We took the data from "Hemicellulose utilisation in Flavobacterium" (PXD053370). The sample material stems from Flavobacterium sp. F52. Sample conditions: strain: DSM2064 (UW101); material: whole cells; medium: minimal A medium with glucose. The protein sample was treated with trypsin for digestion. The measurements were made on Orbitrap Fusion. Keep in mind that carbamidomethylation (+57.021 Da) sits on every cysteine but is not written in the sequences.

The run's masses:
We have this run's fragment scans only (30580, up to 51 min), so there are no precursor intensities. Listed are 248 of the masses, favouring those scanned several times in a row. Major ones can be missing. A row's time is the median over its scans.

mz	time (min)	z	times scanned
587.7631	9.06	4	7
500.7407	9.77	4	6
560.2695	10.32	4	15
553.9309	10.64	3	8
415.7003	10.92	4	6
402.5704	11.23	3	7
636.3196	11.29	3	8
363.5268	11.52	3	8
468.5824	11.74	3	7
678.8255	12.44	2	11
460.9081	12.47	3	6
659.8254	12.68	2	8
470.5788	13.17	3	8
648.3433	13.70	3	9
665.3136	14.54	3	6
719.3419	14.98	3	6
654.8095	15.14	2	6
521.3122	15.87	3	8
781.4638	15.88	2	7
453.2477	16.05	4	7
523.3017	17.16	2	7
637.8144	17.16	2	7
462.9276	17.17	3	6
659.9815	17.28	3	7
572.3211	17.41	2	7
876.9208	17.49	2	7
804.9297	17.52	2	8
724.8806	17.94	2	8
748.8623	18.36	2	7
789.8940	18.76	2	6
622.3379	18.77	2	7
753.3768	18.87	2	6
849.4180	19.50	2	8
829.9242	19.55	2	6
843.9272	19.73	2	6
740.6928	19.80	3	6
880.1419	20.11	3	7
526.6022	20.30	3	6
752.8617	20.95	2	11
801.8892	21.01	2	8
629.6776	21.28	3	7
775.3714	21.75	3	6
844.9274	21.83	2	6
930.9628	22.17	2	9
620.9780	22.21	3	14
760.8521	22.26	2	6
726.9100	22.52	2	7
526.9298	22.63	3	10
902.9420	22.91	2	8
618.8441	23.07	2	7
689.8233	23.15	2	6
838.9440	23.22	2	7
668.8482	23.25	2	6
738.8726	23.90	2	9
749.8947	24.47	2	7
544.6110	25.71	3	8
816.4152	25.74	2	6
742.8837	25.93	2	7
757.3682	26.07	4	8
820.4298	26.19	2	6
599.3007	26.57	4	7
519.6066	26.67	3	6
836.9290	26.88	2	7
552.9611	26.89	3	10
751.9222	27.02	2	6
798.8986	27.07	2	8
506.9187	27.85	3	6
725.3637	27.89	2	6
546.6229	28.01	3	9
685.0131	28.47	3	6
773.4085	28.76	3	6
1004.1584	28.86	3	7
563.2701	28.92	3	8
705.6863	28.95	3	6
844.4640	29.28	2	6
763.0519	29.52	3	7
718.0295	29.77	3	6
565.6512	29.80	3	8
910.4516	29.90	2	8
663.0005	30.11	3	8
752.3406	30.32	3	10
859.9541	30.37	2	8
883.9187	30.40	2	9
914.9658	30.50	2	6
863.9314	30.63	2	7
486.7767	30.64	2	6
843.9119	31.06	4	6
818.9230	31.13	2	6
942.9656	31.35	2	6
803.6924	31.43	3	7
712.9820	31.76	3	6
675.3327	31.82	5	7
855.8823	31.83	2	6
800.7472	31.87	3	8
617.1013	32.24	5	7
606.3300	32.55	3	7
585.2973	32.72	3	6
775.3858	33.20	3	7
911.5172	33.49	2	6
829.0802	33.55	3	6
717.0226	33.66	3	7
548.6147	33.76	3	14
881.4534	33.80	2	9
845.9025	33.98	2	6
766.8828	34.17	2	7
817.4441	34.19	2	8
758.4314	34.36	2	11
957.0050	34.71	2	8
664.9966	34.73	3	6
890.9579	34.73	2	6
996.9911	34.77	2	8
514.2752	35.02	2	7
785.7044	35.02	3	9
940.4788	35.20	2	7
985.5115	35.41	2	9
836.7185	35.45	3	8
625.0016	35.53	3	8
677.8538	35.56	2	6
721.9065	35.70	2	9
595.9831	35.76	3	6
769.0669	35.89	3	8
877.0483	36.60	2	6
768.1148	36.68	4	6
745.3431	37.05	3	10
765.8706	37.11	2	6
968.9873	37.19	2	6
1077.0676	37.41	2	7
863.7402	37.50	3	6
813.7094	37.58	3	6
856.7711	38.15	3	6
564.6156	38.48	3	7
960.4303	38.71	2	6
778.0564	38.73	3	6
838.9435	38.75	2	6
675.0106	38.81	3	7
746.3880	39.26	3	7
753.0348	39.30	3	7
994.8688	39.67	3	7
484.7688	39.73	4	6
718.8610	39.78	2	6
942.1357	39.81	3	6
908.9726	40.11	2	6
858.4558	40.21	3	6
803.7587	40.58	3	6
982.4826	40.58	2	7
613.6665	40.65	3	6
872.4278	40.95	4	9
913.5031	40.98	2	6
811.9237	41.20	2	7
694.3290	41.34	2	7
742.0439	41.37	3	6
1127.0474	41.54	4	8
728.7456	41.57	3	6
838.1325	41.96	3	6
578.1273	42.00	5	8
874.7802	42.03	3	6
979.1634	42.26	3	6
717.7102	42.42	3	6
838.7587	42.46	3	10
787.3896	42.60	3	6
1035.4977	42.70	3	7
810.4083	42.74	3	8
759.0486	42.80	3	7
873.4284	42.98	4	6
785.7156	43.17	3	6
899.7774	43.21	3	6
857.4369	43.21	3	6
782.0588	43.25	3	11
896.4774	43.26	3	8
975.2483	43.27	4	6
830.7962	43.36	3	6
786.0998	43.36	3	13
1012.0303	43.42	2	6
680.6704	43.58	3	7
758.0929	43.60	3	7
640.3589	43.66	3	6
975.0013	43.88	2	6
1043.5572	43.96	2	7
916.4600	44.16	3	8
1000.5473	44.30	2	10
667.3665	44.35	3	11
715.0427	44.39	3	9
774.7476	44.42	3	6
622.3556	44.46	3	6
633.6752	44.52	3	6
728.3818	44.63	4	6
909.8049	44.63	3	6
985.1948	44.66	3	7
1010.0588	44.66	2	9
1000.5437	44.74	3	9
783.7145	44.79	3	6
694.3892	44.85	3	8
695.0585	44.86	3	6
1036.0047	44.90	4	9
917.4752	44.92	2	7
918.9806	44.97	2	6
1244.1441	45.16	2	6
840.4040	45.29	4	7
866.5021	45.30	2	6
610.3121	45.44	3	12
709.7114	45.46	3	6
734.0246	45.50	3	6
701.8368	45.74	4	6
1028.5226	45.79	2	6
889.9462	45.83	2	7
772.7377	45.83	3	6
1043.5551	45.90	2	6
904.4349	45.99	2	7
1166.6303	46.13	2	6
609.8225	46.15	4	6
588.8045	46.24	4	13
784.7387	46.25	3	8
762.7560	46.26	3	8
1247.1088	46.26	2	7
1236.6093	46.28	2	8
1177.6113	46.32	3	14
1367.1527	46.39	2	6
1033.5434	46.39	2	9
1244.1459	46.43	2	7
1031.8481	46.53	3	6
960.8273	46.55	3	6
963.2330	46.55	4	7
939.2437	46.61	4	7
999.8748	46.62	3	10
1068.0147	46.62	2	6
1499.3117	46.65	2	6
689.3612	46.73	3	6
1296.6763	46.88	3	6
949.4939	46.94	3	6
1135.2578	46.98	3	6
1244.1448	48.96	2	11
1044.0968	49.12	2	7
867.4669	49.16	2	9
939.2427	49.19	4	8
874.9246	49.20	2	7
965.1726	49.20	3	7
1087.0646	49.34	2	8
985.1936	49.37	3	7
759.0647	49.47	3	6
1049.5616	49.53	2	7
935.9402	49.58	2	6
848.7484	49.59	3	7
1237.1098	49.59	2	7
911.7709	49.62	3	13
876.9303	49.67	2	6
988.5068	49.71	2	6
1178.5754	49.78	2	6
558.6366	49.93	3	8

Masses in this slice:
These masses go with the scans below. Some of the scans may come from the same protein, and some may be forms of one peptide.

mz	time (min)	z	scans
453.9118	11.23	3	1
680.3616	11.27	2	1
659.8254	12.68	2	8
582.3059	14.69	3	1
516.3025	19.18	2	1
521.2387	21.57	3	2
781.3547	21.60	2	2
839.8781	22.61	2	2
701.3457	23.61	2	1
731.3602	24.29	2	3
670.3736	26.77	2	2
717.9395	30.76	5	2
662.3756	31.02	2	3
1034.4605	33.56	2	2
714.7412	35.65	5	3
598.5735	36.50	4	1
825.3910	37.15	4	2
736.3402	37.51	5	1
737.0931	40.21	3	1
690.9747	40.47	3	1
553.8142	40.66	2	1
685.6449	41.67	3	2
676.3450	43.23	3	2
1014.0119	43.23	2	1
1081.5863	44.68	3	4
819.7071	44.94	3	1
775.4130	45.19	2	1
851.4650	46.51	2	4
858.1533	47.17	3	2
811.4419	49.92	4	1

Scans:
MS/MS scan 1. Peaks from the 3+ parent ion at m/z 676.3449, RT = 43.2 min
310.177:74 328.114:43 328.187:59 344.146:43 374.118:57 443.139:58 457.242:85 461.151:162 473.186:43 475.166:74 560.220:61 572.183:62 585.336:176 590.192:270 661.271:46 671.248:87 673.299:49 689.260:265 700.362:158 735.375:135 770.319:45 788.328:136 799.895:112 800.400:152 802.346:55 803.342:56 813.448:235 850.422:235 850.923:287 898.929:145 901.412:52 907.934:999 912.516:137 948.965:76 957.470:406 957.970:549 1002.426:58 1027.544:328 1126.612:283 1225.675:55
Call: IVDTEDEVVDVLDKFYK
Assignment confidence: near certain, 99%
Ion assignments: [(310.18, "y2"), (457.24, "y3"), (585.34, "y4"), (700.36, "y5"), (813.45, "y6"), (912.52, "y7"), (1027.54, "y8"), (1126.61, "y9"), (1225.68, "y10"), (735.38, "y12(2+)"), (799.90, "y13(2+)"), (850.42, "y14(2+)"), (907.93, "y15(2+)"), (957.47, "y16(2+)"), (328.19, "b3"), (673.30, "b6"), (802.35, "b7"), (901.41, "b8"), (898.93, "y15-H2O(2+)"), (948.97, "y16-NH3(2+)"), (850.92, "b15-NH3(2+)"), (344.15, "internal DEV"), (374.12, "internal EDE"), (461.15, "internal DTED"), (473.19, "internal EDEV"), (475.17, "internal TEDE"), (800.40, "y13(2+) 13C"), (803.34, "b7 13C"), (957.97, "y16(2+) 13C")]

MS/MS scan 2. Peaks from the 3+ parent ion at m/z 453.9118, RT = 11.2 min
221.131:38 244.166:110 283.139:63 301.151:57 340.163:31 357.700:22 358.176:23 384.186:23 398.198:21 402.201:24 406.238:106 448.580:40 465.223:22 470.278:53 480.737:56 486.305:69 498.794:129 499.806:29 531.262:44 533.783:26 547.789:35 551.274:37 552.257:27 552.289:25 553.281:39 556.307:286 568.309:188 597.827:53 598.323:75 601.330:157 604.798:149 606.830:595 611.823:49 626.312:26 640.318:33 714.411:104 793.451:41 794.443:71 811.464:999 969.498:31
Call: FTDGKPIDNKPK
Assignment confidence: near certain, 99%
Source protein: DNA-3-methyladenine glycosylase I (NU08_3775, A0A444VUA5, Flavobacterium anhuiense)
Ion assignments: [(244.17, "y2"), (486.31, "y4"), (601.33, "y5"), (714.41, "y6"), (811.46, "y7"), (406.24, "y7(2+)"), (470.28, "y8(2+)"), (498.79, "y9(2+)"), (556.31, "y10(2+)"), (606.83, "y11(2+)"), (793.45, "y7-H2O"), (794.44, "y7-NH3"), (547.79, "y10-NH3(2+)"), (597.83, "y11-H2O(2+)"), (598.32, "y11-NH3(2+)"), (531.26, "b5-H2O"), (221.13, "a2"), (301.15, "internal DGK"), (568.31, "internal PIDNK")]

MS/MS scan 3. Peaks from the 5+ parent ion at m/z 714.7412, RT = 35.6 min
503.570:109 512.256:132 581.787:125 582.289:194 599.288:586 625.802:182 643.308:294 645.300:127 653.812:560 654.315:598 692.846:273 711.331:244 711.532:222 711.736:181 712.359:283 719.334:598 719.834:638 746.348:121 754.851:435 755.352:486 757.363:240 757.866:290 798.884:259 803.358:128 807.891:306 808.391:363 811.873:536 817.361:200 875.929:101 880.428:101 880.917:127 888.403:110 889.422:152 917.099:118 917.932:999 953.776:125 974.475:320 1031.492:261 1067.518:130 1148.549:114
Call: DREITEGSIFHVETYGLNAMGSHANQLSAHER
Assignment confidence: very likely, 90%
Source protein: Quinol:cytochrome c oxidoreductase monoheme cytochrome subunit (SAMN02927916_0281, A0ABY0L541, Flavobacterium anhuiense)
Ion assignments: [(512.26, "y4"), (599.29, "y5"), (581.79, "y10(2+)"), (653.81, "y12(2+)"), (719.33, "y13(2+)"), (754.85, "y14(2+)"), (503.57, "y14(3+)"), (811.87, "y15(2+)"), (888.40, "b8"), (1148.55, "b10"), (643.31, "b11(2+)"), (692.85, "b12(2+)"), (757.36, "b13(2+)"), (807.89, "b14(2+)"), (889.42, "b15(2+)"), (917.93, "b16(2+)"), (974.48, "b17(2+)"), (1031.49, "b18(2+)"), (755.35, "b20(3+)"), (645.30, "y12-NH3(2+)"), (746.35, "y14-NH3(2+)"), (803.36, "y15-NH3(2+)"), (798.88, "b14-H2O(2+)"), (880.92, "b15-NH3(2+)"), (711.33, "prec-NH3(5+)"), (654.32, "y12(2+) 13C"), (711.53, "prec-NH3(5+) 13C"), (711.74, "prec-NH3(5+) 13C2"), (719.83, "y13(2+) 13C"), (757.87, "b13(2+) 13C"), (808.39, "b14(2+) 13C")]

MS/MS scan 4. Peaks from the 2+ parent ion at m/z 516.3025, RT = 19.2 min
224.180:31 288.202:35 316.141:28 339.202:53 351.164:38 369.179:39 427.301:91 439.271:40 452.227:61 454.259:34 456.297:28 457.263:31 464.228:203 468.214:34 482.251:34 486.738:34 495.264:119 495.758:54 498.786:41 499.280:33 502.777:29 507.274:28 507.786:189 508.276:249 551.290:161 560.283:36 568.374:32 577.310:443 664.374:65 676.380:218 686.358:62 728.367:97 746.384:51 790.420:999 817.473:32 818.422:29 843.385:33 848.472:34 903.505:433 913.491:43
Call: KLNVIGTMR
Assignment confidence: near certain, 99%
Ion assignments: [(464.23, "y4"), (577.31, "y5"), (676.38, "y6"), (790.42, "y7"), (903.51, "y8"), (568.37, "b5"), (560.28, "y5-NH3"), (339.20, "b3-NH3"), (507.79, "prec-NH3(2+)")]

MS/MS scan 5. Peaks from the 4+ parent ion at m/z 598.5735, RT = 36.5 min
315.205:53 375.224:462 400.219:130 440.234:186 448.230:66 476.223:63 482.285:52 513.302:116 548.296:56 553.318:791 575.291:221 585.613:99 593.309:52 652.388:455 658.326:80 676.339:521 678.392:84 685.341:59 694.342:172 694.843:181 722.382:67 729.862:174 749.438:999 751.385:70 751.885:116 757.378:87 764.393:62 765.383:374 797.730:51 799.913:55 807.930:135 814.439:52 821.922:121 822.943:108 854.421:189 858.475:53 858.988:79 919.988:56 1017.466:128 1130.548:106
Call: GRDFVTPEDIKEAAIPVLQHR
Assignment confidence: near certain, 99%
Source protein: MoxR-like ATPase (SAMN02927916_1682, A0ABY0LNV8, Flavobacterium anhuiense)
Ion assignments: [(440.23, "y3"), (553.32, "y4"), (652.39, "y5"), (749.44, "y6"), (375.22, "y6(2+)"), (858.48, "y15(2+)"), (476.22, "b4"), (575.29, "b5"), (676.34, "b6"), (1017.47, "b9"), (1130.55, "b10"), (694.34, "b12(2+)"), (729.86, "b13(2+)"), (765.38, "b14(2+)"), (821.92, "b15(2+)"), (919.99, "b17(2+)"), (658.33, "b6-H2O"), (685.34, "b12-H2O(2+)"), (448.23, "a4"), (400.22, "internal KEAA"), (694.84, "b12(2+) 13C")]

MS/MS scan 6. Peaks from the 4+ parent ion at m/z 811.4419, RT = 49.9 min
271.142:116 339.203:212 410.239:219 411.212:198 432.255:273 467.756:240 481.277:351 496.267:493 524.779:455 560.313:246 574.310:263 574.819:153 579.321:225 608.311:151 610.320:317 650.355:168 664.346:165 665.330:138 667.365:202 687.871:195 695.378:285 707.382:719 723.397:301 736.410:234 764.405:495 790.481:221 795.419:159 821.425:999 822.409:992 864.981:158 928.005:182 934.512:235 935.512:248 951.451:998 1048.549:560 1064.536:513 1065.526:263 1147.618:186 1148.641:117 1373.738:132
Call: NVHLSGGVGIGGVLEPLQAAPVIIEDGAFIGSR
Assignment confidence: near certain, 99%
Source protein: 2,3,4,5-tetrahydropyridine-2,6-dicarboxylate N-succinyltransferase (dapD, A0AAC9D0A7, Flavobacterium anhuiense)
Ion assignments: [(432.26, "y4"), (579.32, "y5"), (650.36, "y6"), (707.38, "y7"), (822.41, "y8"), (951.45, "y9"), (1064.54, "y10"), (1373.74, "y13"), (608.31, "b6"), (665.33, "b7"), (764.41, "b8"), (821.43, "b9"), (411.21, "b9(2+)"), (934.51, "b10"), (467.76, "b10(2+)"), (496.27, "b11(2+)"), (1048.55, "b12"), (524.78, "b12(2+)"), (1147.62, "b13"), (574.31, "b13(2+)"), (695.38, "b15(2+)"), (935.51, "b20(2+)"), (736.41, "a8"), (339.20, "internal PLQ"), (410.24, "internal PLQA"), (481.28, "internal PLQAA"), (667.37, "internal PVIIED")]

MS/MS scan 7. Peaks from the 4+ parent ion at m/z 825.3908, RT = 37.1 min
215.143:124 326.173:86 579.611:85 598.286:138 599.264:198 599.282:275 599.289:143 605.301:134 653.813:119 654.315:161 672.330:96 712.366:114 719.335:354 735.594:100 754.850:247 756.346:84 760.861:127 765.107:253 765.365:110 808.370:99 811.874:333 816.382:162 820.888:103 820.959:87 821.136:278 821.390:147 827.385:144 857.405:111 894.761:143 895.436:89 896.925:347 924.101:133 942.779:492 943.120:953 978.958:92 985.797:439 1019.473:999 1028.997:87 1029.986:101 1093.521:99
Against scan 3, the neutral mass is about 271.14 Da lighter. Recurring here: scan 3's y5, y12(2+), y13(2+), y14(2+) and y15(2+). Shifted by that mass, divided by the ion's charge: scan 3's b14(2+) to 672.33 (b12(2+) here).
Call: EITEGSIFHVETYGLNAMGSHANQLSAHER
Assignment confidence: very likely, 90%
Source protein: Quinol:cytochrome c oxidoreductase monoheme cytochrome subunit (SAMN02927916_0281, A0ABY0L541, Flavobacterium anhuiense)
Ion assignments: [(599.29, "y5"), (712.37, "y6"), (653.81, "y12(2+)"), (719.34, "y13(2+)"), (754.85, "y14(2+)"), (811.87, "y15(2+)"), (896.93, "y17(2+)"), (598.29, "y17(3+)"), (1029.00, "y19(2+)"), (894.76, "y24(3+)"), (942.78, "y26(3+)"), (985.80, "y27(3+)"), (1019.47, "y28(3+)"), (672.33, "b12(2+)"), (326.17, "b3-H2O"), (599.26, "b6-H2O"), (215.14, "a2"), (820.89, "prec-H2O(4+)"), (821.14, "prec-NH3(4+)"), (654.32, "y12(2+) 13C"), (821.39, "prec-NH3(4+) 13C"), (943.12, "y26(3+) 13C")]

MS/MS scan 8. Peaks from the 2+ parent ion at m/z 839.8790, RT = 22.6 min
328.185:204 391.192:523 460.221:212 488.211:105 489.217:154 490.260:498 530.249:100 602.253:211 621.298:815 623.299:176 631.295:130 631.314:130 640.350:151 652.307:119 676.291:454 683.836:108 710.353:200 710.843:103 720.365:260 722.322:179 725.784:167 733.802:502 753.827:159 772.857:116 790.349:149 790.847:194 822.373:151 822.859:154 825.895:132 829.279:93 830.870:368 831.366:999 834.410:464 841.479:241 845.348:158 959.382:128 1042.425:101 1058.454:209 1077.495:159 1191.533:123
Call: VLDCNNENVMVTDR
Assignment confidence: near certain, 99%
Source protein: 3-deoxy-8-phosphooctulonate synthase (kdsA, A0AAC9GKH1, Flavobacterium anhuiense)
Ion assignments: [(391.19, "y3"), (490.26, "y4"), (621.30, "y5"), (720.37, "y6"), (834.41, "y7"), (1077.50, "y9"), (1191.53, "y10"), (676.29, "y11(2+)"), (733.80, "y12(2+)"), (790.35, "y13(2+)"), (328.19, "b3"), (488.21, "b4"), (602.25, "b5"), (845.35, "b7"), (959.38, "b8"), (1058.45, "b9"), (530.25, "y9-H2O(2+)"), (460.22, "a4"), (830.87, "prec-H2O(2+)"), (831.37, "prec-NH3(2+)"), (790.85, "y13(2+) 13C")]

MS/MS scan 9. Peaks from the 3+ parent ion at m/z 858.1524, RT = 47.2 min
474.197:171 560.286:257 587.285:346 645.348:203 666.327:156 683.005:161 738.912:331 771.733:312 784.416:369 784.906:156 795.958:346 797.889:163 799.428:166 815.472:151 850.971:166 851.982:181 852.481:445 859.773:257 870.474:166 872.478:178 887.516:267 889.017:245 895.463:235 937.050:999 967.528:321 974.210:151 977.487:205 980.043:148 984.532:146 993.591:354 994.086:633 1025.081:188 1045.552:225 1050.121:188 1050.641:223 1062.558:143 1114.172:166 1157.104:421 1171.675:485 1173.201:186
Call: MVDQLLVAILSNGHVLLEGVPGVAK
Assignment confidence: very likely, 90%
Source protein: MoxR-like ATPase (SAMN02927916_1682, A0ABY0LNV8, Flavobacterium anhuiense)
Ion assignments: [(738.91, "y15(2+)"), (887.52, "y18(2+)"), (937.05, "y19(2+)"), (993.59, "y20(2+)"), (1050.12, "y21(2+)"), (1114.17, "y22(2+)"), (1171.68, "y23(2+)"), (474.20, "b4"), (587.29, "b5"), (799.43, "b7"), (870.47, "b8"), (852.48, "b16(2+)"), (994.09, "y20(2+) 13C")]

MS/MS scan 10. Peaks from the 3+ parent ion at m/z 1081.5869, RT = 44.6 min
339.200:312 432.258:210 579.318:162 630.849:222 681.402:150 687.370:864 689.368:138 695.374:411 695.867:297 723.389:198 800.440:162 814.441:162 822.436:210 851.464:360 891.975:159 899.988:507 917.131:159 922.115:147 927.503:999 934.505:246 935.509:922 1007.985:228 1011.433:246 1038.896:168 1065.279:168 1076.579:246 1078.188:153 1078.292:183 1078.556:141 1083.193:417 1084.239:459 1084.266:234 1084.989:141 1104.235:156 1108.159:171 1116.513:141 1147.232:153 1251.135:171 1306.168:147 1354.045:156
Same neutral mass as scan 6, at another charge, but 5 min earlier. The peaks in common include scan 6's b10, b15(2+), b20(2+), y4 and y5.
Call: NVHLSGGVGIGGVLEPLQAAPVIIEDGAFIGSR
Assignment confidence: very likely, 90%
Source protein: 2,3,4,5-tetrahydropyridine-2,6-dicarboxylate N-succinyltransferase (dapD, A0AAC9D0A7, Flavobacterium anhuiense)
Ion assignments: [(432.26, "y4"), (579.32, "y5"), (687.37, "y13(2+)"), (822.44, "y16(2+)"), (927.50, "y18(2+)"), (934.51, "b10"), (630.85, "b14(2+)"), (695.37, "b15(2+)"), (800.44, "b17(2+)"), (899.99, "b19(2+)"), (935.51, "b20(2+)"), (689.37, "y7-H2O"), (339.20, "internal PLQ")]

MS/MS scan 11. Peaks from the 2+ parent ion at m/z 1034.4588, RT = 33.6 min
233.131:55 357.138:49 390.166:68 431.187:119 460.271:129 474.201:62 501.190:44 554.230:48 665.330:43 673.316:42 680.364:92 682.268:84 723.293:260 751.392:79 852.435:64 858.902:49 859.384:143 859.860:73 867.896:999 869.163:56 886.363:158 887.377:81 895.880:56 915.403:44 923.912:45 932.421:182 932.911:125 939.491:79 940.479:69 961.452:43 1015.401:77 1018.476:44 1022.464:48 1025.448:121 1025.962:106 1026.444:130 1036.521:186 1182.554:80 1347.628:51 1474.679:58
Call: GFEPYEYENSTAGYELAK
Assignment confidence: near certain, 99%
Source protein: Quinol:cytochrome c oxidoreductase monoheme cytochrome subunit (SAMN02927916_0281, A0ABY0L541, Flavobacterium anhuiense)
Ion assignments: [(460.27, "y4"), (680.36, "y6"), (751.39, "y7"), (852.44, "y8"), (939.49, "y9"), (1182.55, "y11"), (673.32, "y12(2+)"), (1474.68, "y13"), (867.90, "y15(2+)"), (932.42, "y16(2+)"), (431.19, "b4"), (723.29, "b6"), (886.36, "b7"), (1015.40, "b8"), (858.90, "y15-H2O(2+)"), (859.38, "y15-NH3(2+)"), (923.91, "y16-NH3(2+)"), (1025.45, "prec-H2O(2+)"), (1025.96, "prec-NH3(2+)"), (390.17, "internal EPY"), (682.27, "internal PYEYE")]

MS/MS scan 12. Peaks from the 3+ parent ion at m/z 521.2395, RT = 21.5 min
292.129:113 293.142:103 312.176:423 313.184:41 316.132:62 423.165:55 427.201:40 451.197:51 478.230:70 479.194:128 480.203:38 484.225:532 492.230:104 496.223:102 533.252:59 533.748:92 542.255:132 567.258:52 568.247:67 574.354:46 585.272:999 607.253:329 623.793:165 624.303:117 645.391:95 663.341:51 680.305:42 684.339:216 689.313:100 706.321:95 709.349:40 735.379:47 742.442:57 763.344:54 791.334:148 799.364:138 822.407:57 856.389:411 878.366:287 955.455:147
Call: SPMYQVGDVTGDHR
Assignment confidence: near certain, 98%
Ion assignments: [(312.18, "y2"), (427.20, "y3"), (484.23, "y4"), (585.27, "y5"), (293.14, "y5(2+)"), (684.34, "y6"), (799.36, "y7"), (856.39, "y8"), (955.46, "y9"), (478.23, "y9(2+)"), (542.26, "y10(2+)"), (623.79, "y11(2+)"), (689.31, "y12(2+)"), (492.23, "y13(3+)"), (316.13, "b3"), (479.19, "b4"), (607.25, "b5"), (706.32, "b6"), (763.34, "b7"), (878.37, "b8"), (567.26, "y5-H2O"), (568.25, "y5-NH3"), (533.25, "y10-H2O(2+)"), (533.75, "y10-NH3(2+)"), (680.31, "y12-H2O(2+)"), (451.20, "a4"), (292.13, "internal YQ"), (423.17, "internal MYQ")]

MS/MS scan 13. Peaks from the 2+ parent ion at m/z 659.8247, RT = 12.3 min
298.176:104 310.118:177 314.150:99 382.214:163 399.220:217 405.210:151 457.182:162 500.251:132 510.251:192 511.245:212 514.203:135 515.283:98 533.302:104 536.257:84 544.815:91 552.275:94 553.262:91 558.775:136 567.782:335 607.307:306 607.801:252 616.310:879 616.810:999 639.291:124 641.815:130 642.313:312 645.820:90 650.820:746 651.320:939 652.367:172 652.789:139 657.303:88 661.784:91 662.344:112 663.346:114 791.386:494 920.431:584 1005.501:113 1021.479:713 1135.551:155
Call: SPLTEEEKNSGK
Assignment confidence: near certain, 99%
Source protein: Quinol:cytochrome c oxidoreductase monoheme cytochrome subunit (SAMN02927916_0281, A0ABY0L541, Flavobacterium anhuiense)
Ion assignments: [(405.21, "y4"), (533.30, "y5"), (662.34, "y6"), (791.39, "y7"), (920.43, "y8"), (1021.48, "y9"), (511.25, "y9(2+)"), (567.78, "y10(2+)"), (616.31, "y11(2+)"), (298.18, "b3"), (399.22, "b4"), (657.30, "b6"), (558.78, "y10-H2O(2+)"), (607.31, "y11-H2O(2+)"), (607.80, "y11-NH3(2+)"), (510.25, "b5-H2O"), (639.29, "b6-H2O"), (650.82, "prec-H2O(2+)"), (651.32, "prec-NH3(2+)"), (616.81, "y11(2+) 13C")]

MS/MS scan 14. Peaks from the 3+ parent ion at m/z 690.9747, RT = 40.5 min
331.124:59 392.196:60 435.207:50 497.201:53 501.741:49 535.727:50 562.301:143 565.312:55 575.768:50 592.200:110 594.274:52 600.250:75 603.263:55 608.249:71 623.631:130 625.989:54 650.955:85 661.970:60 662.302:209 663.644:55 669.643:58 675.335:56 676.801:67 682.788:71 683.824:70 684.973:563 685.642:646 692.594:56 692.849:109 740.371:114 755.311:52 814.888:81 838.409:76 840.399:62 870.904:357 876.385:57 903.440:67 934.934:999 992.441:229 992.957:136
Call: SDGANM(ox)LHLDYFEGLMNK
Assignment confidence: near certain, 99%
Source protein: 3-deoxy-8-phosphooctulonate synthase (kdsA, A0AAC9GKH1, Flavobacterium anhuiense)
Ion assignments: [(392.20, "y3"), (562.30, "y5"), (838.41, "y7"), (683.82, "y11(2+)"), (740.37, "y12(2+)"), (870.90, "y14(2+)"), (934.93, "y16(2+)"), (992.44, "y17(2+)"), (661.97, "y17(3+)"), (331.12, "b4"), (592.20, "b6"), (535.73, "b10(2+)"), (755.31, "b13(2+)"), (608.25, "b11-H2O(2+)"), (669.64, "prec-CH4SO(3+)"), (684.97, "prec-H2O(3+)"), (497.20, "internal YFEG")]

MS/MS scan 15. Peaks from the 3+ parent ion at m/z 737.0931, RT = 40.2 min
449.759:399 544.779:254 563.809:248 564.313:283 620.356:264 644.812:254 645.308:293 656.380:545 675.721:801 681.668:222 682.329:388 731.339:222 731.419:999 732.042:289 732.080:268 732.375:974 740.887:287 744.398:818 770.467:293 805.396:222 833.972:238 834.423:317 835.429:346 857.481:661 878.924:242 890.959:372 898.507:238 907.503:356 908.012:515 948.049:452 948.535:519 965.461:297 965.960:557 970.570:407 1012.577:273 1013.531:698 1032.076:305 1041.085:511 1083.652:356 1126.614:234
Call: KGPIFSNLILIDEINRAPAK
Assignment confidence: near certain, 99%
Source protein: MoxR-like ATPase (SAMN02927916_1682, A0ABY0LNV8, Flavobacterium anhuiense)
Ion assignments: [(656.38, "y6"), (898.51, "y8"), (449.76, "y8(2+)"), (1013.53, "y9"), (1126.61, "y10"), (563.81, "y10(2+)"), (620.36, "y11(2+)"), (833.97, "y15(2+)"), (907.50, "y16(2+)"), (1012.58, "y18(2+)"), (1041.09, "y19(2+)"), (744.40, "b7"), (857.48, "b8"), (970.57, "b9"), (1083.65, "b10"), (948.05, "b17(2+)"), (1032.08, "b19(2+)"), (731.42, "prec-NH3(3+)"), (564.31, "y10(2+) 13C"), (908.01, "y16(2+) 13C")]

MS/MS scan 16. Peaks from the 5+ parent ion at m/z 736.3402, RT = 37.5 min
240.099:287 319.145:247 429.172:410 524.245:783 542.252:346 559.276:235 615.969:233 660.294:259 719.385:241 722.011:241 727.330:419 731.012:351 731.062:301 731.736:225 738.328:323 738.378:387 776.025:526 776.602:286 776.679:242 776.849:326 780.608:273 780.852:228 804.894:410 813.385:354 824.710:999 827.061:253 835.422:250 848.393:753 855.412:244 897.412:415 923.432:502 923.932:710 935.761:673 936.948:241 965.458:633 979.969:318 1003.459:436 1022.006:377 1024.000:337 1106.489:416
Call: EQGNIQGFNFAFIDGHYNYHTQQDDVQHLNK
Assignment confidence: very likely, 90%
Ion assignments: [(813.39, "y13(2+)"), (1106.49, "y18(2+)"), (824.71, "y20(3+)"), (848.39, "y21(3+)"), (897.41, "y22(3+)"), (1003.46, "y25(3+)"), (429.17, "b4"), (542.25, "b5"), (727.33, "b7"), (240.10, "b2-H2O"), (524.25, "b5-H2O")]

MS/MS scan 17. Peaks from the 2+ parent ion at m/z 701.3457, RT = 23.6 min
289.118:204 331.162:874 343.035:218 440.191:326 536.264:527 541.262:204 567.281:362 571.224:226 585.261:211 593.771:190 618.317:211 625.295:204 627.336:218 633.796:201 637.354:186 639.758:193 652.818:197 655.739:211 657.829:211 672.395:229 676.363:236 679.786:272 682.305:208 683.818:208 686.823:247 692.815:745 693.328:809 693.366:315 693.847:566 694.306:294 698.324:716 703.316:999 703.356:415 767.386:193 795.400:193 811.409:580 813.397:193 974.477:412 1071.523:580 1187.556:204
Call: SKDPYLMASAYR
Assignment confidence: near certain, 99%
Source protein: Protein involved in gliding motility SprE (BB050_01558, A0AAC9CZ62, Flavobacterium anhuiense)
Ion assignments: [(567.28, "y5"), (698.32, "y6"), (811.41, "y7"), (974.48, "y8"), (1071.52, "y9"), (536.26, "y9(2+)"), (593.77, "y10(2+)"), (657.83, "y11(2+)"), (331.16, "b3"), (585.26, "y10-NH3(2+)"), (692.82, "prec-NH3(2+)")]

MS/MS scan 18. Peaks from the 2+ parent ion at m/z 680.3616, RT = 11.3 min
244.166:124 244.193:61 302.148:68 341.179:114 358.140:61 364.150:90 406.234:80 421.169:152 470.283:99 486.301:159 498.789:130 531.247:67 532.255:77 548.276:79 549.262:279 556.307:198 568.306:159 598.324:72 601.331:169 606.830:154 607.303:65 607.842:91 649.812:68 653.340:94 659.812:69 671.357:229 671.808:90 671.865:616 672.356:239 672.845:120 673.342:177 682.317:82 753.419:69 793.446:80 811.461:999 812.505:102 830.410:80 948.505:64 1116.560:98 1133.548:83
Same neutral mass as scan 2, in a different charge state and at about the same time. Shared peaks include scan 2's y4, y5, y7, y7(2+), y8(2+), y9(2+), y10(2+) and y11(2+).
Call: FTDGKPIDNKPK
Assignment confidence: near certain, 99%
Source protein: DNA-3-methyladenine glycosylase I (NU08_3775, A0A444VUA5, Flavobacterium anhuiense)
Ion assignments: [(244.17, "y2"), (486.30, "y4"), (601.33, "y5"), (811.46, "y7"), (406.23, "y7(2+)"), (470.28, "y8(2+)"), (498.79, "y9(2+)"), (556.31, "y10(2+)"), (606.83, "y11(2+)"), (364.15, "b3"), (421.17, "b4"), (549.26, "b5"), (1116.56, "b10"), (607.30, "b11(2+)"), (793.45, "y7-H2O"), (598.32, "y11-NH3(2+)"), (531.25, "b5-H2O"), (671.36, "prec-H2O(2+)"), (568.31, "internal PIDNK")]

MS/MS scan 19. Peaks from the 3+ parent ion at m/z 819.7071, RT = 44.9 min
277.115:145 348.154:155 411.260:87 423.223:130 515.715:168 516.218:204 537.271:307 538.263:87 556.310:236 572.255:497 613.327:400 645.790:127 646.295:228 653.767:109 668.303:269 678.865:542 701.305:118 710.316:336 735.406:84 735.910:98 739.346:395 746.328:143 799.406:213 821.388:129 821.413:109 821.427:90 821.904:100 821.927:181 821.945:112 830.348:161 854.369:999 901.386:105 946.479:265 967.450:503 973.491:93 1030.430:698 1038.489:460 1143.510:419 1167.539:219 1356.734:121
Call: VMDHFAEAELFEALDAMNFEK
Assignment confidence: near certain, 99%
Ion assignments: [(423.22, "y3"), (537.27, "y4"), (668.30, "y5"), (739.35, "y6"), (854.37, "y7"), (967.45, "y8"), (1038.49, "y9"), (1167.54, "y10"), (701.31, "b6"), (830.35, "b7"), (901.39, "b8"), (1030.43, "b9"), (515.72, "b9(2+)"), (1143.51, "b10"), (572.26, "b10(2+)"), (645.79, "b11(2+)"), (710.32, "b12(2+)"), (348.15, "internal FAE"), (516.22, "b9(2+) 13C")]

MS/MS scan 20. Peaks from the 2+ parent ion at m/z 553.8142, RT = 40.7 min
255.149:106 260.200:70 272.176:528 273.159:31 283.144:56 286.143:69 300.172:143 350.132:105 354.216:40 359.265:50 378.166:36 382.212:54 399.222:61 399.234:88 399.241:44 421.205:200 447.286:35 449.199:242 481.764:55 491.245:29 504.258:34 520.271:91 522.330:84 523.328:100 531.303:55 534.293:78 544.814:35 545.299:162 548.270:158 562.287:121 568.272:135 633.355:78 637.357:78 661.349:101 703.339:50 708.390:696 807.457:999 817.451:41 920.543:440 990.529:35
Call: WLVADYVLK
Assignment confidence: near certain, 99%
Source protein: Quinol:cytochrome c oxidoreductase monoheme cytochrome subunit (SAMN02927916_0281, A0ABY0L541, Flavobacterium anhuiense)
Ion assignments: [(260.20, "y2"), (359.27, "y3"), (522.33, "y4"), (637.36, "y5"), (708.39, "y6"), (807.46, "y7"), (920.54, "y8"), (300.17, "b2"), (399.24, "b3"), (272.18, "a2"), (544.81, "prec-H2O(2+)"), (545.30, "prec-NH3(2+)"), (286.14, "internal VAD"), (378.17, "internal DYV"), (399.22, "internal LVAD")]

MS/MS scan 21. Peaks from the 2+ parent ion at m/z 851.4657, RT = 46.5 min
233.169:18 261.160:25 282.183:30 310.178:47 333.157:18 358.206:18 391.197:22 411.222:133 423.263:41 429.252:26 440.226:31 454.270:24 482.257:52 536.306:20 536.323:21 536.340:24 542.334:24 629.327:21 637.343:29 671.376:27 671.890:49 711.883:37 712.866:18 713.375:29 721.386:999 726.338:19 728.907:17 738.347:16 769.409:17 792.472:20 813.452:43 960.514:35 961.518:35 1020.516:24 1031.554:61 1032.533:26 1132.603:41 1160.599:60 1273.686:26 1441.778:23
Call: FIPALEAFNYILYK
Assignment confidence: very likely, 85%
Other candidates: FIPAIEAFNYILYK (long shot, 15%)
I/L variants: identical fragment masses.
Source protein: Protein involved in gliding motility SprE (BB050_01558, A0AAC9CZ62, Flavobacterium anhuiense)
Ion assignments (first sequence): [(310.18, "y2"), (423.26, "y3"), (536.34, "y4"), (813.45, "y6"), (960.51, "y7"), (1031.55, "y8"), (1160.60, "y9"), (1273.69, "y10"), (637.34, "y10(2+)"), (1441.78, "y12"), (721.39, "y12(2+)"), (261.16, "b2"), (358.21, "b3"), (429.25, "b4"), (542.33, "b5"), (671.38, "b6"), (712.87, "y12-NH3(2+)"), (769.41, "y13-NH3(2+)"), (233.17, "a2"), (282.18, "internal IPA"), (333.16, "internal AFN"), (391.20, "internal NYI"), (411.22, "internal PALE"), (629.33, "internal PALEAF"), (961.52, "y7 13C")]

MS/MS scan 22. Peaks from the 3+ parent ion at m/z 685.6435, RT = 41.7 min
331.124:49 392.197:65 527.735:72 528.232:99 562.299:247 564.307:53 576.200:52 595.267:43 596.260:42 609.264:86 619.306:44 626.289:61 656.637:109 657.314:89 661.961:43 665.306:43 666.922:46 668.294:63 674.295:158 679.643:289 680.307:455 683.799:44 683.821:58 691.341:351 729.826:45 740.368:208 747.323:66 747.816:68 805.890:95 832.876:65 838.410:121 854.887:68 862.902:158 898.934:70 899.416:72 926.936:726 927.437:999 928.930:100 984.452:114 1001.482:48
Relative to scan 14, the neutral mass is about 15.99 Da lighter. Shared peaks include that scan's b4, y3, y5, y7, y11(2+) and y12(2+). Moved by the same mass, divided by the ion's charge: scan 14's b6 to 576.20, b10(2+) to 527.74, b13(2+) to 747.32, y14(2+) to 862.90, y16(2+) to 926.94.
Call: SDGANMLHLDYFEGLMNK
Assignment confidence: near certain, 99%
Source protein: 3-deoxy-8-phosphooctulonate synthase (kdsA, A0AAC9GKH1, Flavobacterium anhuiense)
Ion assignments: [(392.20, "y3"), (562.30, "y5"), (691.34, "y6"), (838.41, "y7"), (1001.48, "y8"), (683.82, "y11(2+)"), (740.37, "y12(2+)"), (805.89, "y13(2+)"), (862.90, "y14(2+)"), (926.94, "y16(2+)"), (984.45, "y17(2+)"), (656.64, "y17(3+)"), (331.12, "b4"), (576.20, "b6"), (527.74, "b10(2+)"), (609.26, "b11(2+)"), (747.32, "b13(2+)"), (674.30, "b12-NH3(2+)"), (679.64, "prec-H2O(3+)"), (927.44, "y16(2+) 13C")]

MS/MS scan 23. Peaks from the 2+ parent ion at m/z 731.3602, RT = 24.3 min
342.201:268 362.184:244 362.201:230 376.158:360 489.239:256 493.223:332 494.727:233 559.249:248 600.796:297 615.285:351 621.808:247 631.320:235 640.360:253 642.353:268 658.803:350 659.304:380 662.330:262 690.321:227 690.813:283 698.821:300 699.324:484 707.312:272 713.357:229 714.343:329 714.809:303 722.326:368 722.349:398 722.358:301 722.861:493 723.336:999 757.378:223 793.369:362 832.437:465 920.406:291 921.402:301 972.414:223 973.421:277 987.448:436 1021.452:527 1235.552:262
Call: IIDVTGDEPVEM(ox)K
Assignment confidence: very likely, 90%
Source protein: 2,3,4,5-tetrahydropyridine-2,6-dicarboxylate N-succinyltransferase (dapD, A0AAC9D0A7, Flavobacterium anhuiense)
Ion assignments: [(920.41, "y8"), (1021.45, "y9"), (1235.55, "y11"), (342.20, "b3"), (722.36, "prec-H2O(2+)"), (722.86, "prec-NH3(2+)"), (921.40, "y8 13C")]

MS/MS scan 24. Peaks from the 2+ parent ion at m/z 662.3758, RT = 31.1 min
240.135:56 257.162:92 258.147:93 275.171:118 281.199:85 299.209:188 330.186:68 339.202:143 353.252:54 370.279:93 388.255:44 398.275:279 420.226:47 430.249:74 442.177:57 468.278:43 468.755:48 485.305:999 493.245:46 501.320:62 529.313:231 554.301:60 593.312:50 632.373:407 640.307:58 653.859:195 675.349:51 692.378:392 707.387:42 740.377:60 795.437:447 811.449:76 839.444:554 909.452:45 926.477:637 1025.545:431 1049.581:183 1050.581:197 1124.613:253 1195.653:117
Call: KAVVMYFPIQK
Assignment confidence: near certain, 99%
Source protein: 2,3,4,5-tetrahydropyridine-2,6-dicarboxylate N-succinyltransferase (dapD, A0AAC9D0A7, Flavobacterium anhuiense)
Ion assignments: [(275.17, "y2"), (388.26, "y3"), (485.31, "y4"), (632.37, "y5"), (795.44, "y6"), (926.48, "y7"), (1025.55, "y8"), (1124.61, "y9"), (1195.65, "y10"), (299.21, "b3"), (398.28, "b4"), (529.31, "b5"), (692.38, "b6"), (839.44, "b7"), (420.23, "b7(2+)"), (468.76, "b8(2+)"), (1049.58, "b9"), (257.16, "y2-H2O"), (258.15, "y2-NH3"), (468.28, "y4-NH3"), (909.45, "y7-NH3"), (554.30, "y9-NH3(2+)"), (281.20, "b3-H2O"), (675.35, "b6-NH3"), (370.28, "a4"), (501.32, "a5"), (811.45, "a7"), (653.86, "prec-NH3(2+)"), (330.19, "internal VVM"), (339.20, "internal PIQ"), (442.18, "internal MYF"), (493.25, "internal VVMY"), (1050.58, "b9 13C")]

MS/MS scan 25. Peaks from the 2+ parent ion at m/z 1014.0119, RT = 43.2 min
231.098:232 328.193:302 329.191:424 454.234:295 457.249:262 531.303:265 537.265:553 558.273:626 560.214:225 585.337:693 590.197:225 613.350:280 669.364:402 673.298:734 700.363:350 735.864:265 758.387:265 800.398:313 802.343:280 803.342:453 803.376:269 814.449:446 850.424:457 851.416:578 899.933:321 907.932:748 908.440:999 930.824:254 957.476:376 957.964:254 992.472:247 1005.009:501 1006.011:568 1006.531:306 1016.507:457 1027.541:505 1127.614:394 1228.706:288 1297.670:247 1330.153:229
Same neutral mass as scan 1, in a different charge state and at about the same time. Shared peaks include scan 1's b7, y3, y4, y5, y8, y14(2+), y15(2+) and y16(2+).
Call: IVDTEDEVVDVLDKFYK
Assignment confidence: near certain, 99%
Ion assignments: [(457.25, "y3"), (585.34, "y4"), (700.36, "y5"), (1027.54, "y8"), (613.35, "y10(2+)"), (850.42, "y14(2+)"), (907.93, "y15(2+)"), (957.48, "y16(2+)"), (558.27, "b5"), (673.30, "b6"), (802.34, "b7"), (1005.01, "prec-H2O(2+)"), (231.10, "internal TE"), (908.44, "y15(2+) 13C")]

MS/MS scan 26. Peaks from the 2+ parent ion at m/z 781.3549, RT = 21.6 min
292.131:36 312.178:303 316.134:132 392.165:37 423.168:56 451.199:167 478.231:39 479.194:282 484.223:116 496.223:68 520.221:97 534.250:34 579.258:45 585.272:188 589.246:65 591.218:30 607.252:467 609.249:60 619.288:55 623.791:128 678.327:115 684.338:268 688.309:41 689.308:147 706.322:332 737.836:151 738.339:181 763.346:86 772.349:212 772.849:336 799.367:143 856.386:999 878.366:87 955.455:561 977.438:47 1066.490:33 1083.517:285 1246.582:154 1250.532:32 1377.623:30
The same neutral mass as scan 12, in a different charge state and at about the same time. Recurring here: that scan's y5, y6, y7, y8, y9, y9(2+), y11(2+) and y12(2+).
Call: SPMYQVGDVTGDHR
Assignment confidence: near certain, 99%
Ion assignments: [(312.18, "y2"), (484.22, "y4"), (585.27, "y5"), (684.34, "y6"), (799.37, "y7"), (856.39, "y8"), (955.46, "y9"), (478.23, "y9(2+)"), (1083.52, "y10"), (1246.58, "y11"), (623.79, "y11(2+)"), (1377.62, "y12"), (689.31, "y12(2+)"), (737.84, "y13(2+)"), (316.13, "b3"), (479.19, "b4"), (607.25, "b5"), (706.32, "b6"), (763.35, "b7"), (878.37, "b8"), (977.44, "b9"), (1250.53, "b12"), (1066.49, "y10-NH3"), (589.25, "b5-H2O"), (688.31, "b6-H2O"), (451.20, "a4"), (579.26, "a5"), (678.33, "a6"), (772.35, "prec-H2O(2+)"), (772.85, "prec-NH3(2+)"), (392.17, "internal PMY"), (423.17, "internal MYQ"), (520.22, "internal PMYQ"), (619.29, "internal PMYQV"), (738.34, "y13(2+) 13C")]

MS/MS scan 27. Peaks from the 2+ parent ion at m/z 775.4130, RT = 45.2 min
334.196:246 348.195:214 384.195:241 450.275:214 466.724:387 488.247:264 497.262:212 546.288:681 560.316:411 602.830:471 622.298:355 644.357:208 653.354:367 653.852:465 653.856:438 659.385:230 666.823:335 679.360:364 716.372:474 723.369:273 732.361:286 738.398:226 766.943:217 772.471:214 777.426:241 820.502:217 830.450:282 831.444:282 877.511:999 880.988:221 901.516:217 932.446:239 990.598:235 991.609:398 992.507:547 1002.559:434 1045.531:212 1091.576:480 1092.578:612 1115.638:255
Call: FSEALTELVNLWK
Assignment confidence: very likely, 90%
Ion assignments: [(560.32, "y4"), (659.39, "y5"), (772.47, "y6"), (901.52, "y7"), (1002.56, "y8"), (1115.64, "y9")]

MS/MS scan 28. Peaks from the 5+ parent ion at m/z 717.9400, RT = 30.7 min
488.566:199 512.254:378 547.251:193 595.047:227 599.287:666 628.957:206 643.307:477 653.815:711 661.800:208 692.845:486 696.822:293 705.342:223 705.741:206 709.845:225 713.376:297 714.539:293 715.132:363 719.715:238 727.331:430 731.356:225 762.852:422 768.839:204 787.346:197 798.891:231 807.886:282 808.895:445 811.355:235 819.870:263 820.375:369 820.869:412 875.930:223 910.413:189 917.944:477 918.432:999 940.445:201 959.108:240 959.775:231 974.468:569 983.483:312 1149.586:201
Compared with scan 3, this peptide measures about 15.99 Da heavier. Recurring here: scan 3's b11(2+), b12(2+), b14(2+), b16(2+), b17(2+), y4, y5 and y12(2+). Shifted by that mass, divided by the ion's charge: that scan's y13(2+) to 727.33, y14(2+) to 762.85, y15(2+) to 819.87.
Call: DREITEGSIFHVETYGLNAM(ox)GSHANQLSAHER
Assignment confidence: very likely, 90%
Source protein: Quinol:cytochrome c oxidoreductase monoheme cytochrome subunit (SAMN02927916_0281, A0ABY0L541, Flavobacterium anhuiense)
Ion assignments: [(512.25, "y4"), (599.29, "y5"), (653.82, "y12(2+)"), (727.33, "y13(2+)"), (762.85, "y14(2+)"), (819.87, "y15(2+)"), (643.31, "b11(2+)"), (692.85, "b12(2+)"), (807.89, "b14(2+)"), (917.94, "b16(2+)"), (974.47, "b17(2+)"), (811.36, "y15-NH3(2+)"), (983.48, "b9-H2O"), (798.89, "b14-H2O(2+)"), (714.54, "prec-NH3(5+)"), (820.38, "y15(2+) 13C")]

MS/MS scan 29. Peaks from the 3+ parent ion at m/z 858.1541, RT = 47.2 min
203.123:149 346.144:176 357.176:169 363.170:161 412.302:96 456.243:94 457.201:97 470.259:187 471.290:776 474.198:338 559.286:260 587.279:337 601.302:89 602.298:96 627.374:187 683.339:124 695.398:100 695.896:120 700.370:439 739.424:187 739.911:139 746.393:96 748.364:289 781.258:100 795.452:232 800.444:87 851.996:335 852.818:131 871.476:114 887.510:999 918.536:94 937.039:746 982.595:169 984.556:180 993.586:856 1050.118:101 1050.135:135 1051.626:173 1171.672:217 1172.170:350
Same precursor as scan 9 and at about the same time. Shared peaks include scan 9's b4, b5, y18(2+), y19(2+), y20(2+), y21(2+) and y23(2+).
Call: MVDQLLVAILSNGHVLLEGVPGVAK
Assignment confidence: near certain, 99%
Source protein: MoxR-like ATPase (SAMN02927916_1682, A0ABY0LNV8, Flavobacterium anhuiense)
Ion assignments: [(471.29, "y5"), (627.37, "y7"), (982.60, "y10"), (695.40, "y14(2+)"), (795.45, "y16(2+)"), (852.00, "y17(2+)"), (887.51, "y18(2+)"), (937.04, "y19(2+)"), (993.59, "y20(2+)"), (1050.14, "y21(2+)"), (1171.67, "y23(2+)"), (346.14, "b3"), (474.20, "b4"), (587.28, "b5"), (700.37, "b6"), (746.39, "b14(2+)"), (683.34, "b6-NH3"), (203.12, "a2"), (559.29, "a5"), (357.18, "internal DQL"), (456.24, "internal VDQL"), (470.26, "internal DQLL"), (695.90, "y14(2+) 13C"), (1172.17, "y23(2+) 13C")]

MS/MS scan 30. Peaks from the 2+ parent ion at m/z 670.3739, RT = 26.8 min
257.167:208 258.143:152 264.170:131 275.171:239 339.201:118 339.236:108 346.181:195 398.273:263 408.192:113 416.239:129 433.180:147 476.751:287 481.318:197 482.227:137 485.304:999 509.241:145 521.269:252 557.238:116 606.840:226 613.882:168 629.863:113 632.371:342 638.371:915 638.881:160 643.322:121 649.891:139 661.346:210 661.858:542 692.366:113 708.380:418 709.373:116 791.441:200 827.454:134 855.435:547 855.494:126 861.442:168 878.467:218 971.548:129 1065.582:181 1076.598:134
Relative to scan 24, this peptide measures about 16.00 Da heavier. The peaks in common include that scan's b4, y2, y4 and y5. Shifted by that mass, divided by the ion's charge: scan 24's b6 to 708.38, b7 to 855.44, b8(2+) to 476.75, b9 to 1065.58.
Call: KAVVM(ox)YFPIQK
Assignment confidence: near certain, 99%
Source protein: 2,3,4,5-tetrahydropyridine-2,6-dicarboxylate N-succinyltransferase (dapD, A0AAC9D0A7, Flavobacterium anhuiense)
Ion assignments: [(275.17, "y2"), (485.30, "y4"), (632.37, "y5"), (521.27, "y8(2+)"), (398.27, "b4"), (708.38, "b6"), (855.44, "b7"), (476.75, "b8(2+)"), (1065.58, "b9"), (258.14, "y2-NH3"), (878.47, "y7-CH4SO"), (1076.60, "y9-CH4SO"), (346.18, "b6-NH3(2+)"), (791.44, "b7-CH4SO"), (638.37, "prec-CH4SO(2+)"), (661.86, "prec-NH3(2+)"), (339.20, "internal PIQ"), (408.19, "internal YFP"), (509.24, "internal VVM(ox)Y"), (557.24, "internal VM(ox)YF")]

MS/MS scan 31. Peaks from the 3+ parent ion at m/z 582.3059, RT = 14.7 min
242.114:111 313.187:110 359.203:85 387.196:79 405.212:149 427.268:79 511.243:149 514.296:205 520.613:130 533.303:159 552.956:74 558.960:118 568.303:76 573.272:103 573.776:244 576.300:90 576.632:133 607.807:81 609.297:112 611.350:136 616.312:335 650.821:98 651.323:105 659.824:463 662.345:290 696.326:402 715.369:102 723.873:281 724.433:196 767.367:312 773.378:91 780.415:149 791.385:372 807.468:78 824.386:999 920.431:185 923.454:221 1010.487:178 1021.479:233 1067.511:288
Compared with scan 13, this peptide measures about 426.26 Da heavier. Recurring here: that scan's y4, y5, y6, y7, y8, y9, y9(2+) and y11(2+). Shifted by that mass: scan 13's b3 to 724.43 (b7 here).
Call: ANLKSPLTEEEKNSGK
Assignment confidence: near certain, 99%
Source protein: Quinol:cytochrome c oxidoreductase monoheme cytochrome subunit (SAMN02927916_0281, A0ABY0L541, Flavobacterium anhuiense)
Ion assignments: [(405.21, "y4"), (533.30, "y5"), (662.35, "y6"), (791.39, "y7"), (920.43, "y8"), (1021.48, "y9"), (511.24, "y9(2+)"), (616.31, "y11(2+)"), (659.82, "y12(2+)"), (723.87, "y13(2+)"), (780.42, "y14(2+)"), (520.61, "y14(3+)"), (427.27, "b4"), (514.30, "b5"), (611.35, "b6"), (724.43, "b7"), (387.20, "y4-H2O"), (773.38, "y7-H2O"), (650.82, "y12-H2O(2+)"), (807.47, "b8-H2O"), (576.30, "prec-H2O(3+)"), (576.63, "prec-NH3(3+)"), (313.19, "internal KSP"), (651.32, "y12-H2O(2+) 13C")]

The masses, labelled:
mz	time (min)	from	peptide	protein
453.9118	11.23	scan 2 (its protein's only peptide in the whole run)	FTDGKPIDNKPK	DNA-3-methyladenine glycosylase I (A0A444VUA5) (rests on one peptide)
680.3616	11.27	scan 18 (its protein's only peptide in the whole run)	FTDGKPIDNKPK	DNA-3-methyladenine glycosylase I (A0A444VUA5) (rests on one peptide)
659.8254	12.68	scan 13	SPLTEEEKNSGK	Quinol:cytochrome c oxidoreductase monoheme cytochrome subunit (A0ABY0L541)
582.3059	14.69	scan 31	ANLKSPLTEEEKNSGK	Quinol:cytochrome c oxidoreductase monoheme cytochrome subunit (A0ABY0L541)
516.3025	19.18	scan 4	KLNVIGTMR	-
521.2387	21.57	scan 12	SPMYQVGDVTGDHR	-
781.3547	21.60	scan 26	SPMYQVGDVTGDHR	-
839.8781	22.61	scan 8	VLDCNNENVMVTDR	kdsA
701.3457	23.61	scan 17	SKDPYLMASAYR	Protein involved in gliding motility SprE (A0AAC9CZ62)
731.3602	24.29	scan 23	IIDVTGDEPVEM(ox)K	dapD
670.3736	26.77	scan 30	KAVVM(ox)YFPIQK	dapD
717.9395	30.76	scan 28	DREITEGSIFHVETYGLNAM(ox)GSHANQLSAHER	Quinol:cytochrome c oxidoreductase monoheme cytochrome subunit (A0ABY0L541)
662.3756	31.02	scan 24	KAVVMYFPIQK	dapD
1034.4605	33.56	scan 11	GFEPYEYENSTAGYELAK	Quinol:cytochrome c oxidoreductase monoheme cytochrome subunit (A0ABY0L541)
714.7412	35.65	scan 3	DREITEGSIFHVETYGLNAMGSHANQLSAHER	Quinol:cytochrome c oxidoreductase monoheme cytochrome subunit (A0ABY0L541)
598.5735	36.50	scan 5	GRDFVTPEDIKEAAIPVLQHR	MoxR-like ATPase (A0ABY0LNV8)
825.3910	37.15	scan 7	EITEGSIFHVETYGLNAMGSHANQLSAHER	Quinol:cytochrome c oxidoreductase monoheme cytochrome subunit (A0ABY0L541)
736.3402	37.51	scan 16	EQGNIQGFNFAFIDGHYNYHTQQDDVQHLNK	-
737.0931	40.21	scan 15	KGPIFSNLILIDEINRAPAK	MoxR-like ATPase (A0ABY0LNV8)
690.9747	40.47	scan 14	SDGANM(ox)LHLDYFEGLMNK	kdsA
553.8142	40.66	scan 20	WLVADYVLK	Quinol:cytochrome c oxidoreductase monoheme cytochrome subunit (A0ABY0L541)
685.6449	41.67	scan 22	SDGANMLHLDYFEGLMNK	kdsA
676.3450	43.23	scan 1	IVDTEDEVVDVLDKFYK	-
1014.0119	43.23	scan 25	IVDTEDEVVDVLDKFYK	-
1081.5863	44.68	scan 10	NVHLSGGVGIGGVLEPLQAAPVIIEDGAFIGSR	dapD
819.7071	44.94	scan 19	VMDHFAEAELFEALDAMNFEK	-
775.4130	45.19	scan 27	FSEALTELVNLWK	-
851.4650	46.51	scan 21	FIPALEAFNYILYK	Protein involved in gliding motility SprE (A0AAC9CZ62)
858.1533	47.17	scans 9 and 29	MVDQLLVAILSNGHVLLEGVPGVAK	MoxR-like ATPase (A0ABY0LNV8)
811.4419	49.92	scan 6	NVHLSGGVGIGGVLEPLQAAPVIIEDGAFIGSR	dapD

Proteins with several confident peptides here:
- Scans 3, 7, 11, 13, 20, 28 and 31: 6 peptides of Quinol:cytochrome c oxidoreductase monoheme cytochrome subunit (SAMN02927916_0281, A0ABY0L541, Flavobacterium anhuiense). These scans cover residues 66-99 and 136-176 of its 181 residues.
- Scans 5, 9, 15 and 29: 3 peptides of MoxR-like ATPase (SAMN02927916_1682, A0ABY0LNV8, Flavobacterium anhuiense). These scans cover residues 48-72, 118-137 and 288-308 of its 337 residues.
- Scans 6, 10, 23, 24 and 30: 3 peptides of 2,3,4,5-tetrahydropyridine-2,6-dicarboxylate N-succinyltransferase (dapD, A0AAC9D0A7, Flavobacterium anhuiense). These scans cover residues 57-67, 145-177 and 204-216 of its 271 residues.
- Scans 8, 14 and 22: 2 peptides of 3-deoxy-8-phosphooctulonate synthase (kdsA, A0AAC9GKH1, Flavobacterium anhuiense). These scans cover residues 159-172 and 250-267 of its 278 residues.
- Scans 17 and 21: 2 peptides of Protein involved in gliding motility SprE (BB050_01558, A0AAC9CZ62, Flavobacterium anhuiense). These scans cover residues 135-148 and 339-350 of its 870 residues.